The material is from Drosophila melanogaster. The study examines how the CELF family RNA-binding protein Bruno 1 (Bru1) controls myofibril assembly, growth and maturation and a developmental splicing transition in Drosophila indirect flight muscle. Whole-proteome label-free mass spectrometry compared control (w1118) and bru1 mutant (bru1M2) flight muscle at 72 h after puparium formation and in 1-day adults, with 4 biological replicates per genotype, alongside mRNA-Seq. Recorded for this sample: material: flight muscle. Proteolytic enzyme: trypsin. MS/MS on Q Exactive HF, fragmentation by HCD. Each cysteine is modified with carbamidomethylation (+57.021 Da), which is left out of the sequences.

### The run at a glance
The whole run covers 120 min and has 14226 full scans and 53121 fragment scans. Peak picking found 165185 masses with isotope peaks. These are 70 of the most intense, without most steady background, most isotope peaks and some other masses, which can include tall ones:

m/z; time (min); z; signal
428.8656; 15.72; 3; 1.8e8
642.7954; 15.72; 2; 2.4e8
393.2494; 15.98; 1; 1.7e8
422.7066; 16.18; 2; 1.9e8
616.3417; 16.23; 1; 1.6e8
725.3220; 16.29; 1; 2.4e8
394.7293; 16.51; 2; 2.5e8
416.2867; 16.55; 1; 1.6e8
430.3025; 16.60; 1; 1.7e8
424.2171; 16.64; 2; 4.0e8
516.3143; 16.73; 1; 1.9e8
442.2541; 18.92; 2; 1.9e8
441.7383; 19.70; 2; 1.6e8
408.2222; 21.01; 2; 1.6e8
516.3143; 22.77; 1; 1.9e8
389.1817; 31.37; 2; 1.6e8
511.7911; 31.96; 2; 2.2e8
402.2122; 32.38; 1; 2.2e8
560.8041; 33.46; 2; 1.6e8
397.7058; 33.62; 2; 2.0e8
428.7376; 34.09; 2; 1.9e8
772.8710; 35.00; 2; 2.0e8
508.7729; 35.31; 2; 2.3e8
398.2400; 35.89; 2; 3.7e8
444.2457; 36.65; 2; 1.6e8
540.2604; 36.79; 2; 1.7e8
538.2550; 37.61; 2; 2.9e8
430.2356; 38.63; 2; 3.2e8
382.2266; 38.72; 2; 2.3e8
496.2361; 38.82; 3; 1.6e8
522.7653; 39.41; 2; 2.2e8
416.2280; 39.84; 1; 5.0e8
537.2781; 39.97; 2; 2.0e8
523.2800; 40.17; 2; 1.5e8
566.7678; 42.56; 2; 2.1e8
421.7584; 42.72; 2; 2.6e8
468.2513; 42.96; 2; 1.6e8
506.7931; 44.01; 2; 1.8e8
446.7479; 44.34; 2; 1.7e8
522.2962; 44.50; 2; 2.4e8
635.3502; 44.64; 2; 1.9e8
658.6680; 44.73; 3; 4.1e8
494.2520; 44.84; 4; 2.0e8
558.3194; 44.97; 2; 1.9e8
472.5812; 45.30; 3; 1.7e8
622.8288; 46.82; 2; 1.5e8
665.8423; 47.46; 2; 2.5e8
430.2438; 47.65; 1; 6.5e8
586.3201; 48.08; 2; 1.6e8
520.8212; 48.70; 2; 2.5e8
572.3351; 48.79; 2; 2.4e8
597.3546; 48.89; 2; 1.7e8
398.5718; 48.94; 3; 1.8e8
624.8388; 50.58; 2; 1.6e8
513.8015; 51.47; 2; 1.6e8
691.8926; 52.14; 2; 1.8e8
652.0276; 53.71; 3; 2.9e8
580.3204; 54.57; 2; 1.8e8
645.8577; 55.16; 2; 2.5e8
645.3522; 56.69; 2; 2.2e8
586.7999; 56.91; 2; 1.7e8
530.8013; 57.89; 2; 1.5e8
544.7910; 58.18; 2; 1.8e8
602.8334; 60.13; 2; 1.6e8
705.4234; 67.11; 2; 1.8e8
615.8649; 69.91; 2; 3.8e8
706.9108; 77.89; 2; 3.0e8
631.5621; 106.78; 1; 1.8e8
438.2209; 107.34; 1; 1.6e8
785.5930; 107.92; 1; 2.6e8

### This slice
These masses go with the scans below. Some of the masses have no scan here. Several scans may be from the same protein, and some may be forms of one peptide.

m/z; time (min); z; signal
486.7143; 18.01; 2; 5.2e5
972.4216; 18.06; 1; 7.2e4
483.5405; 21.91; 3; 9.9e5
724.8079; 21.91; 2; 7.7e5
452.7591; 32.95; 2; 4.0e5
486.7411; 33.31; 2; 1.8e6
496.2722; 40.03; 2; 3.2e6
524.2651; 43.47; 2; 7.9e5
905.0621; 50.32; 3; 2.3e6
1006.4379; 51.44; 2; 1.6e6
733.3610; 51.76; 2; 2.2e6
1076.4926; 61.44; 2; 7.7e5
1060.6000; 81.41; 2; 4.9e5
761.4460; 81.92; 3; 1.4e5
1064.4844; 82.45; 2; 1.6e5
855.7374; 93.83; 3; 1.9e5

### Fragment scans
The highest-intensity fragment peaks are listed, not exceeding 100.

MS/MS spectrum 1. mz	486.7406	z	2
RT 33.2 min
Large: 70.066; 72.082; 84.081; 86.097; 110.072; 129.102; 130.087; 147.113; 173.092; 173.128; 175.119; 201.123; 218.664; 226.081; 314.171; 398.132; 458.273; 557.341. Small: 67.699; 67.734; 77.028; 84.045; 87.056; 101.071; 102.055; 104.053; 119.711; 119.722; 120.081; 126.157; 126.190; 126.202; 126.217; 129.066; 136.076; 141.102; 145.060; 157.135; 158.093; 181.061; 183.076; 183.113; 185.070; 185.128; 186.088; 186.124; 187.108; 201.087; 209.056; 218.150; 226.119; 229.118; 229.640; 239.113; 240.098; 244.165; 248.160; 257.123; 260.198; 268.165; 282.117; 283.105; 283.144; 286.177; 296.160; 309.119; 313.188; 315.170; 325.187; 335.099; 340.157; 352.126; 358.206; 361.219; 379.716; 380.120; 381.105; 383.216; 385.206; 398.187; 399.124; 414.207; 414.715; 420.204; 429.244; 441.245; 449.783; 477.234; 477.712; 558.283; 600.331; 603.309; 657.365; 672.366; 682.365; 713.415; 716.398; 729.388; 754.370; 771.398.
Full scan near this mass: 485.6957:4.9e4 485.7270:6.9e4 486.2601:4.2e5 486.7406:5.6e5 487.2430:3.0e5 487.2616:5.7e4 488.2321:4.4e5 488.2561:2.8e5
Candidate peptides:
- ENGDVPSVR (confident, 99%)
Ions assigned:
* 70.066 = immonium P
* 72.082 = immonium V
* 84.045 = immonium E-H2O
* 87.056 = immonium N
* 102.055 = a1
* 158.093 = y1-NH3
* 175.119 = y1
* 226.081 = b2-H2O
* 229.640 = y4²⁺
* 283.105 = b3-H2O
* 361.219 = y3
* 398.132 = b4-H2O
* 441.245 = y4-NH3
* 458.273 = y4
* 557.341 = y5
* 672.366 = y6
* 729.388 = y7

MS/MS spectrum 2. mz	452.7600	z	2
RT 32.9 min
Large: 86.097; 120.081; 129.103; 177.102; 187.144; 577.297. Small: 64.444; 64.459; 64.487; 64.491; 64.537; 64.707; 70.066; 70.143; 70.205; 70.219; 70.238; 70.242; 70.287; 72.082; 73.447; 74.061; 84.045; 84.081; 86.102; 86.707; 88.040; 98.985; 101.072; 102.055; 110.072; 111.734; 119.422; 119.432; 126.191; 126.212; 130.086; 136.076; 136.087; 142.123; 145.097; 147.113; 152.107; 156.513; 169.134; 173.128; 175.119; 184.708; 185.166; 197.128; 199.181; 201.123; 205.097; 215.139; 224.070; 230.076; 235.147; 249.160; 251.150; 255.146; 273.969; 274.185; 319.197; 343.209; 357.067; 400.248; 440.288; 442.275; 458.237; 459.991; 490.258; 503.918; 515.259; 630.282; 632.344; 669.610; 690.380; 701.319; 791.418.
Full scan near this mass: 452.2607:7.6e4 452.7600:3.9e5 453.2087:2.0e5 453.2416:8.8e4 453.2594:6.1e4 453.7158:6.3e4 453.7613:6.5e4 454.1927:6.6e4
Candidate peptides:
- LTLSGNTAK (confident, 99%)
Ions assigned:
* 74.061 = immonium T
* 84.081 = immonium K-NH3
* 86.097 = immonium L/I
* 129.103 = y1-H2O
* 130.086 = y1-NH3
* 147.113 = y1
* 187.144 = a2
* 197.128 = b2-H2O
* 201.123 = y2-NH3
* 215.139 = b2
* 319.197 = y3
* 490.258 = y5
* 577.297 = y6
* 690.380 = y7
* 791.418 = y8

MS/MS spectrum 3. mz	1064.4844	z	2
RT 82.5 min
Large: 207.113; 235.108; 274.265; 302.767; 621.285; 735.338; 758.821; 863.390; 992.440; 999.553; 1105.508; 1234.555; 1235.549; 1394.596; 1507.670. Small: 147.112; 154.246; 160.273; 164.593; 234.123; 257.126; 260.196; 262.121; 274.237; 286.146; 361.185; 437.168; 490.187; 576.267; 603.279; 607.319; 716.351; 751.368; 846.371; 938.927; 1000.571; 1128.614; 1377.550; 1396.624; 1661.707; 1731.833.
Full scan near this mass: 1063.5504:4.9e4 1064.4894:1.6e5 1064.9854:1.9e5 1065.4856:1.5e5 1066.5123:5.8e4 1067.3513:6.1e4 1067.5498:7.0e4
Candidate peptides:
- AYGTDLLCELEQNMDDLK (confident, 99%)
Ions assigned:
* 147.112 = y1
* 207.113 = a2
* 235.108 = b2
* 260.196 = y2
* 437.168 = int. YGTD
* 490.187 = b5-H2O
* 603.279 = b6-H2O
* 621.285 = b6
* 716.351 = b7-H2O
* 735.338 = y6
* 846.371 = y7-NH3
* 863.390 = y7
* 938.927 = y16-NH3²⁺
* 992.440 = y8
* 1105.508 = y9
* 1234.555 = y10
* 1235.549 = y10+i
* 1377.550 = y11-NH3
* 1394.596 = y11
* 1507.670 = b13

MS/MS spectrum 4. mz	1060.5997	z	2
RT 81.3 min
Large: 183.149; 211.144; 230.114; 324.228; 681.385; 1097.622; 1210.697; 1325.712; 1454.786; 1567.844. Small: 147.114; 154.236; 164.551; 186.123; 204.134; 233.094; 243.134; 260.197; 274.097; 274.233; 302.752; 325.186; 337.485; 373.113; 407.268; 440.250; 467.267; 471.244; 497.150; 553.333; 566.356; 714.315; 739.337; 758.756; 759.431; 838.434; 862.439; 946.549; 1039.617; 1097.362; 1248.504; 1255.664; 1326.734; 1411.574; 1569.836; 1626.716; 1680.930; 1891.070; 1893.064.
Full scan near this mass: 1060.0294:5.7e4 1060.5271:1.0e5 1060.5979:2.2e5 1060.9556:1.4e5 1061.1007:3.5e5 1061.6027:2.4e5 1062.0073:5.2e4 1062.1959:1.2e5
Candidate peptides:
- TQPLLLEDIPQIQEELLK (confident, 99%)
Ions assigned:
* 147.114 = y1
* 183.149 = int. PL-CO
* 211.144 = int. PL
* 230.114 = b2
* 243.134 = int. LE
* 260.197 = y2
* 324.228 = int. PLL
* 440.250 = b4
* 471.244 = int. LLED
* 553.333 = b5
* 566.356 = int. PLLLE
* 681.385 = int. PLLLED
* 759.431 = y6
* 1097.622 = y9
* 1210.697 = y10
* 1325.712 = y11
* 1454.786 = y12
* 1567.844 = y13
* 1680.930 = y14
* 1891.070 = y16

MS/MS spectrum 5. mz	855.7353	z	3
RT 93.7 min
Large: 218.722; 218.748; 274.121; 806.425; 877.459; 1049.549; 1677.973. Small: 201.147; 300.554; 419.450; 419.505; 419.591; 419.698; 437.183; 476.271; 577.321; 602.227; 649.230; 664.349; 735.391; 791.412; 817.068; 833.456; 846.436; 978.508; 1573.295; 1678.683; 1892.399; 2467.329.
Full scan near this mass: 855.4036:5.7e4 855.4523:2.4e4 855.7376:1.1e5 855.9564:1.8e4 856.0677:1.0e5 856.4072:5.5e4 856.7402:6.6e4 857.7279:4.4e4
Candidate peptides: no peptide assigned

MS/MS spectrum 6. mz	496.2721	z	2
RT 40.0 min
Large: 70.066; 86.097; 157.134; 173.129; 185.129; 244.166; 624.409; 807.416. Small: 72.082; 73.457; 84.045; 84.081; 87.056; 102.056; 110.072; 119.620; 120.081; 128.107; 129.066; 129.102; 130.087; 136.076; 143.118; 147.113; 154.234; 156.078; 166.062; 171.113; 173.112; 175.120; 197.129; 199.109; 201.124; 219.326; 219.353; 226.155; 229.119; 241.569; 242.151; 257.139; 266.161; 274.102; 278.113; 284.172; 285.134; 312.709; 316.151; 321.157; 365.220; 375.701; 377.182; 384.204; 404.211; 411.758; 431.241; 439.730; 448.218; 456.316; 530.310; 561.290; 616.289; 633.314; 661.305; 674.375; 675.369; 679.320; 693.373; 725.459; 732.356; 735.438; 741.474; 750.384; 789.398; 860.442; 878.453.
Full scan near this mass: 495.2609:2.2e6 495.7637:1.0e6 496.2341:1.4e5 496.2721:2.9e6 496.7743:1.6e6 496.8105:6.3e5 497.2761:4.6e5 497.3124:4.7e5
Candidate peptides:
- LAGGYVFHK (confident, 99%)
Ions assigned:
* 72.082 = immonium V
* 84.081 = immonium K-NH3
* 86.097 = immonium L/I
* 110.072 = immonium H
* 120.081 = immonium F
* 129.066 = int. AG
* 129.102 = y1-H2O
* 130.087 = y1-NH3
* 136.076 = immonium Y
* 147.113 = y1
* 157.134 = a2
* 185.129 = b2
* 242.151 = b3
* 257.139 = int. FH-CO
* 266.161 = y2-H2O
* 278.113 = int. GGY
* 284.172 = y2
* 285.134 = int. FH
* 375.701 = y6²⁺
* 377.182 = int. GGYV
* 384.204 = int. VFH
* 404.211 = y7²⁺
* 431.241 = y3
* 439.730 = y8²⁺
* 530.310 = y4
* 693.373 = y5
* 807.416 = y7
* 878.453 = y8
Another precursor seems to contribute: SIDITTDPK, charge 2, m/z 495.26; its peaks: b2 201.124, y2 244.166, b3 316.151, y5 561.290, y6 674.375, y7 789.398

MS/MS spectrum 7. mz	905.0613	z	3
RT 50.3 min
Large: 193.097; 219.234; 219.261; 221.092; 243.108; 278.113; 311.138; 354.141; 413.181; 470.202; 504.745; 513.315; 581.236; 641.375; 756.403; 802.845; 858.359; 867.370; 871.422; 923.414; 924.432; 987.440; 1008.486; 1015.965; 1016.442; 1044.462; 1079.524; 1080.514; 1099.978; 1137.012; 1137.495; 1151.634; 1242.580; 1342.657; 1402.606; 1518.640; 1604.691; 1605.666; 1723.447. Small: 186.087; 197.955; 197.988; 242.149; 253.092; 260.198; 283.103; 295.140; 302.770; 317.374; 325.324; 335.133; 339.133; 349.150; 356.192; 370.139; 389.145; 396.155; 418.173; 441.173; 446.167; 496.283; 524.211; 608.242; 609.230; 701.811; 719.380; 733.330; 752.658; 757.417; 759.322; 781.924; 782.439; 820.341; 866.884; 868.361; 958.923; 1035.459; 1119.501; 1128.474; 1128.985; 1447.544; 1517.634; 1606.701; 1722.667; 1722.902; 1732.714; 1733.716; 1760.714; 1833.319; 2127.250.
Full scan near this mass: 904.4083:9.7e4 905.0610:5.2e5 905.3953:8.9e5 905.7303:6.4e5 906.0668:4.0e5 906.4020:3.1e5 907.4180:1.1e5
Candidate peptides:
- GYGYGQGGGALQSDCYAHDDGAPQIR (confident, 99%)
Ions assigned:
* 186.087 = int. GQ
* 193.097 = a2
* 221.092 = b2
* 242.149 = int. LQ
* 243.108 = int. GQG
* 253.092 = int. HD
* 278.113 = b3
* 349.150 = int. YGQ
* 413.181 = a4
* 441.173 = b4
* 496.283 = y4-NH3
* 504.745 = y9²⁺
* 513.315 = y4
* 608.242 = b6-H2O
* 609.230 = b6-NH3
* 641.375 = y6
* 701.811 = y12²⁺
* 756.403 = y7
* 759.322 = y13²⁺
* 802.845 = y14²⁺
* 858.359 = y15-NH3²⁺
* 866.884 = y15²⁺
* 868.361 = b10
* 871.422 = y8
* 923.414 = y16²⁺
* 958.923 = y17²⁺
* 987.440 = y18²⁺
* 1008.486 = y9
* 1015.965 = y19²⁺
* 1035.459 = y20-H2O²⁺
* 1044.462 = y20²⁺
* 1079.524 = y10
* 1099.978 = y21-NH3²⁺
* 1128.474 = y22-NH3²⁺
* 1137.012 = y22²⁺
* 1242.580 = y11
* 1402.606 = y12
* 1517.634 = y13
* 1604.691 = y14
* 1732.714 = y15
* 1733.716 = y15+i

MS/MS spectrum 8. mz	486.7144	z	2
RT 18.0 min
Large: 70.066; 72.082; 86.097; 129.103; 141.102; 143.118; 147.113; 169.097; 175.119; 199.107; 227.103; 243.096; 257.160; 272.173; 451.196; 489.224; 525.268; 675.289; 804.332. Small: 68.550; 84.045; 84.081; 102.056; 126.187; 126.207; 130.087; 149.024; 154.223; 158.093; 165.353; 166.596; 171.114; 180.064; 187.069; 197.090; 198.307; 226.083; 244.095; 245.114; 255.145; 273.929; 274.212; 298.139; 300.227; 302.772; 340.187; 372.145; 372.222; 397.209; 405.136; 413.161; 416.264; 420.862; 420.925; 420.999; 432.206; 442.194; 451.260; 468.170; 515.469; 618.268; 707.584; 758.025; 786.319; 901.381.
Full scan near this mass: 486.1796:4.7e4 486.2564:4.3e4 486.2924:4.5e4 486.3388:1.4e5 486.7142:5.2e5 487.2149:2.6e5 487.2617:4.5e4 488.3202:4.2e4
Candidate peptides:
- APEGEGCPR (confident, 99%)
Ions assigned:
* 70.066 = immonium P
* 84.045 = immonium E-H2O
* 102.056 = immonium E
* 141.102 = a2
* 158.093 = y1-NH3
* 169.097 = b2
* 175.119 = y1
* 199.107 = int. PE-CO
* 226.083 = int. GEG-H2O
* 227.103 = int. PE
* 244.095 = int. GEG
* 245.114 = y4²⁺
* 255.145 = y2-NH3
* 272.173 = y2
* 298.139 = b3
* 432.206 = y3
* 442.194 = y8-H2O²⁺
* 451.196 = y8²⁺
* 489.224 = y4
* 618.268 = y5
* 675.289 = y6
* 786.319 = y7-H2O
* 804.332 = y7
* 901.381 = y8

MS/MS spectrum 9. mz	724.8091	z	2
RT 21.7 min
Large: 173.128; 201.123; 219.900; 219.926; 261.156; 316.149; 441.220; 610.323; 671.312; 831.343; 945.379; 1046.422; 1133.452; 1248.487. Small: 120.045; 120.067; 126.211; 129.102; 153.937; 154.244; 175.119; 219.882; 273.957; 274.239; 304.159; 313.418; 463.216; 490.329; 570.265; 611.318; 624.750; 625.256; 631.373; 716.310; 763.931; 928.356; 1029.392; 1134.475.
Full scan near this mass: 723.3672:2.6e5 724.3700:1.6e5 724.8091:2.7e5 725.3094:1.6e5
Candidate peptides:
- SLDSTNCTEHER (confident, 99%)
Ions assigned:
* 173.128 = a2
* 175.119 = y1
* 201.123 = b2
* 304.159 = y2
* 316.149 = b3
* 441.220 = y3
* 570.265 = y4
* 624.750 = y10²⁺
* 625.256 = y10²⁺+i
* 671.312 = y5
* 831.343 = y6
* 928.356 = y7-NH3
* 945.379 = y7
* 1029.392 = y8-NH3
* 1046.422 = y8
* 1133.452 = y9
* 1248.487 = y10

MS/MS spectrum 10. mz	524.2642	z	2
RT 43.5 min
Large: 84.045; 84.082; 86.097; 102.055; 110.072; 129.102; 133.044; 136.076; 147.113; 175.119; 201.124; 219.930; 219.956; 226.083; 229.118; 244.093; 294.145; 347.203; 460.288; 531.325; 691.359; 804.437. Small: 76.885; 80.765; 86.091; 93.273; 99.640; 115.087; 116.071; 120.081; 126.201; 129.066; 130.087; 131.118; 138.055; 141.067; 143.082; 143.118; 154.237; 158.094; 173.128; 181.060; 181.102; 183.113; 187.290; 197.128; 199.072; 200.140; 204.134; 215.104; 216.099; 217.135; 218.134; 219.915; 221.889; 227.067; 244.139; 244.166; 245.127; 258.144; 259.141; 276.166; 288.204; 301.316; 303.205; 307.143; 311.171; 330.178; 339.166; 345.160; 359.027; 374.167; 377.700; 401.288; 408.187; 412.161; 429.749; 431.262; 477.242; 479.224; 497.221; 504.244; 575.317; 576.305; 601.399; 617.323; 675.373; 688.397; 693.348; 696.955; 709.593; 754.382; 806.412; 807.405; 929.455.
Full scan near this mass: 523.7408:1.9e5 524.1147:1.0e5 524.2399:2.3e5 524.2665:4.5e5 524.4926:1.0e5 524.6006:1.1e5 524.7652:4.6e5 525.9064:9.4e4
Candidate peptides:
- ENICALATR (confident, 99%)
Ions assigned:
* 84.045 = immonium E-H2O
* 86.097 = immonium L/I
* 102.055 = a1
* 133.044 = immonium C(cam)
* 158.094 = y1-NH3
* 175.119 = y1
* 216.099 = a2
* 226.083 = b2-H2O
* 227.067 = b2-NH3
* 244.093 = b2
* 259.141 = y2-NH3
* 276.166 = y2
* 330.178 = y3-NH3
* 339.166 = b3-H2O
* 345.160 = int. ICA
* 347.203 = y3
* 460.288 = y4
* 531.325 = y5
* 691.359 = y6
* 804.437 = y7

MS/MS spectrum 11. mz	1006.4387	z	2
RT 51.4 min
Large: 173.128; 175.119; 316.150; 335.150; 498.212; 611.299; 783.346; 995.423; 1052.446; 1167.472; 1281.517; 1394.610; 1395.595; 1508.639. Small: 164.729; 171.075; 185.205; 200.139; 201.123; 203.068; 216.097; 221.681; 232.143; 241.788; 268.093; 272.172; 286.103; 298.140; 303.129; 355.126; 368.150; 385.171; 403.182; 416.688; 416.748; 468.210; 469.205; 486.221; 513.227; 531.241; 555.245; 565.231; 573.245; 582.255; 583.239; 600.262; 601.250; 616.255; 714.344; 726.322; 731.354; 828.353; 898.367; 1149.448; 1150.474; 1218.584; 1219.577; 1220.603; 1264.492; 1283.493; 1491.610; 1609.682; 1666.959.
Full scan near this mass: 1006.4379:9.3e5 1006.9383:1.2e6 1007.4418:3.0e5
Candidate peptides:
- SLDSTNLNDGPDGDIYCR (confident, 99%)
Ions assigned:
* 173.128 = a2
* 175.119 = y1
* 201.123 = b2
* 203.068 = int. DS
* 216.097 = int. TN
* 298.140 = b3-H2O
* 303.129 = int. STN
* 316.150 = b3
* 335.150 = y2
* 385.171 = b4-H2O
* 403.182 = b4
* 486.221 = b5-H2O
* 498.212 = y3
* 600.262 = b6-H2O
* 601.250 = b6-NH3
* 611.299 = y4
* 726.322 = y5
* 731.354 = b7
* 783.346 = y6
* 898.367 = y7
* 995.423 = y8
* 1052.446 = y9
* 1167.472 = y10
* 1264.492 = y11-NH3
* 1281.517 = y11
* 1394.610 = y12
* 1491.610 = y13-NH3
* 1508.639 = y13
* 1609.682 = y14

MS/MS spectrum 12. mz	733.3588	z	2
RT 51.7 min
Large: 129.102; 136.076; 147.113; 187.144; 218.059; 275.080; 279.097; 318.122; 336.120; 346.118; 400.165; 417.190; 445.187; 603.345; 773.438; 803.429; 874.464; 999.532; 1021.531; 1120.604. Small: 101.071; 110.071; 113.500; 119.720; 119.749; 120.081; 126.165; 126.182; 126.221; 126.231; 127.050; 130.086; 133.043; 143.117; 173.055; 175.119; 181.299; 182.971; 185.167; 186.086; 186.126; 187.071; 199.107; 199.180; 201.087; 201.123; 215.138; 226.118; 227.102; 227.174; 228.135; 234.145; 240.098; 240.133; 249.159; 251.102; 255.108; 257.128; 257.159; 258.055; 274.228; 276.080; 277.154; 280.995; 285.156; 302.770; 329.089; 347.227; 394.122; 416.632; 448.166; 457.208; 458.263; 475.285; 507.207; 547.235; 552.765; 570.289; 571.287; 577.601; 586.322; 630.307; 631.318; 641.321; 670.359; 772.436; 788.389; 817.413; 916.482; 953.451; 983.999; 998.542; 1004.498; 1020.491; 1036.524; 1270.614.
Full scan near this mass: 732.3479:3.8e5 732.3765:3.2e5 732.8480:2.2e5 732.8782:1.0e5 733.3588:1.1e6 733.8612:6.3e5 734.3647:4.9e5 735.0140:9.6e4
Candidate peptides:
- CGGAVFAAEQQLSK (confident, 99%)
Ions assigned:
* 101.071 = immonium Q
* 120.081 = immonium F
* 129.102 = y1-H2O
* 130.086 = y1-NH3
* 133.043 = a1
* 147.113 = y1
* 186.086 = int. GGA
* 201.087 = int. AE
* 201.123 = int. LS
* 218.059 = b2
* 228.135 = int. GAV
* 234.145 = y2
* 275.080 = b3
* 285.156 = int. GGAV
* 318.122 = a4
* 346.118 = b4
* 347.227 = y3
* 417.190 = a5
* 445.187 = b5
* 458.263 = y4-NH3
* 475.285 = y4
* 586.322 = y5-NH3
* 603.345 = y5
* 803.429 = y7
* 874.464 = y8
* 1004.498 = y9-NH3
* 1021.531 = y9
* 1120.604 = y10

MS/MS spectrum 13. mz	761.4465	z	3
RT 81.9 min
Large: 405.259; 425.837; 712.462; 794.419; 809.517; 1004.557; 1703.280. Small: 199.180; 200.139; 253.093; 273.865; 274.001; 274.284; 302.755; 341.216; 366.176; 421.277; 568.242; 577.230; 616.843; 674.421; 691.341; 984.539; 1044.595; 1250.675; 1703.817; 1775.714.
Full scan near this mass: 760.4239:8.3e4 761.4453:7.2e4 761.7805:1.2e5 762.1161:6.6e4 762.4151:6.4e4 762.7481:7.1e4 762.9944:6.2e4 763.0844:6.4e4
Candidate peptides:
- LLGLMHEPLLDQLPPLIELK (probable, 90%)
Ions assigned:
* 199.180 = a2
* 405.259 = y7²⁺
* 616.843 = b11²⁺
* 712.462 = y6
* 794.419 = b7
* 809.517 = y7
* 1004.557 = b9

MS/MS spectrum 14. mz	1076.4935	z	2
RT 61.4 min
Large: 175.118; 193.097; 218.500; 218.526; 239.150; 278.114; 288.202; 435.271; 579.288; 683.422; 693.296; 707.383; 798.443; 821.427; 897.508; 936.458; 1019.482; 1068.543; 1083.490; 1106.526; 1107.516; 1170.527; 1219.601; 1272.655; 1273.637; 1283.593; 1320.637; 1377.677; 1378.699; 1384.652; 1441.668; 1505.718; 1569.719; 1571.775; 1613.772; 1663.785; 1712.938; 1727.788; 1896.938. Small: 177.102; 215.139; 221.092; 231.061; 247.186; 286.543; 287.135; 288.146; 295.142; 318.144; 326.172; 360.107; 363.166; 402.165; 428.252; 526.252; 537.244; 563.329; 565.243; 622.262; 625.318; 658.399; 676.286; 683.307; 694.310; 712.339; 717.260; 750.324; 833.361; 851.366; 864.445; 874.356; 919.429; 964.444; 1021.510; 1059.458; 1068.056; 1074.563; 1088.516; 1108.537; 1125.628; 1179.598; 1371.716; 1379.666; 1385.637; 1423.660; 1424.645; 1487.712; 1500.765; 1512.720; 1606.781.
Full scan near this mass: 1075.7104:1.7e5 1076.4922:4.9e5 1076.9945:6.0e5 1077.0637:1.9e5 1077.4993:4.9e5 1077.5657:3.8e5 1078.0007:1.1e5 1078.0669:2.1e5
Candidate peptides:
- GYGFGTGAGTLSM(ox)DNGSQFLR (confident, 99%)
Ions assigned:
* 175.118 = y1
* 193.097 = a2
* 221.092 = b2
* 278.114 = b3
* 287.135 = int. GTGA
* 288.202 = y2
* 363.166 = int. SQF
* 435.271 = y3
* 563.329 = y4
* 565.243 = b6-H2O
* 622.262 = b7-H2O
* 693.296 = b8-H2O
* 707.383 = y6
* 712.339 = y13-H2O²⁺
* 750.324 = b9-H2O
* 821.427 = y7
* 851.366 = b10-H2O
* 919.429 = y8-NH3
* 936.458 = y8
* 964.444 = b11-H2O
* 1019.482 = y9-CH4SO
* 1083.490 = y9
* 1106.526 = y10-CH4SO
* 1170.527 = y10
* 1219.601 = y11-CH4SO
* 1283.593 = y11
* 1377.677 = y13-CH4SO
* 1384.652 = y12
* 1423.660 = y13-H2O
* 1424.645 = y13-NH3
* 1441.668 = y13
* 1512.720 = y14
* 1569.719 = y15
* 1606.781 = y16-CH4SO
* 1727.788 = y17
Another precursor seems to contribute: QKPEVAEVPTPGILDAGEFR, charge 2, m/z 1077.07; its peaks: y5 579.288, y10 1074.563, y12 1272.655, y14 1500.765

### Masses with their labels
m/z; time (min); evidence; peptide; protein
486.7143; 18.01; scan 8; APEGEGCPR; Mlp84B
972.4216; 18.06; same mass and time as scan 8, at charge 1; APEGEGCPR; Mlp84B
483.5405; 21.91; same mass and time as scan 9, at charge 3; SLDSTNCTEHER; Mlp84B
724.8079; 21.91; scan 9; SLDSTNCTEHER; Mlp84B
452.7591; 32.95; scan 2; LTLSGNTAK; Zmynd10
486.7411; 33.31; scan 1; ENGDVPSVR; Mlp84B
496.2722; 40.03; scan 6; LAGGYVFHK; Mlp84B
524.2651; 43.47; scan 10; ENICALATR; Zmynd10
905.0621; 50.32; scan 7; GYGYGQGGGALQSDCYAHDDGAPQIR; Mlp84B
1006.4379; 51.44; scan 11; SLDSTNLNDGPDGDIYCR; Mlp84B
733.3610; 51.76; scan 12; CGGAVFAAEQQLSK; Mlp84B
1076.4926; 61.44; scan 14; GYGFGTGAGTLSM(ox)DNGSQFLR; Mlp84B
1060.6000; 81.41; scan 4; TQPLLLEDIPQIQEELLK; Zmynd10
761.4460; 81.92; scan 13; LLGLMHEPLLDQLPPLIELK; Zmynd10
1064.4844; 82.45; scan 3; AYGTDLLCELEQNMDDLK; Zmynd10
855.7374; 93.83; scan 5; no label; -

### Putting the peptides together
- Scans 1, 6, 7, 8, 9, 11, 12 and 14: 8 peptides of Muscle LIM protein Mlp84B (Mlp84B, Q24400). These scans cover residues 26-34, 45-56, 72-101, 114-122, 181-206, 328-341 and 454-471 of its 495 residues.
- Scans 2, 3, 4, 10 and 13: 5 peptides of Zinc finger MYND domain-containing protein 10 homolog (Zmynd10, Q9VU41). These scans cover residues 288-307, 313-339, 364-372 and 376-393 of its 451 residues.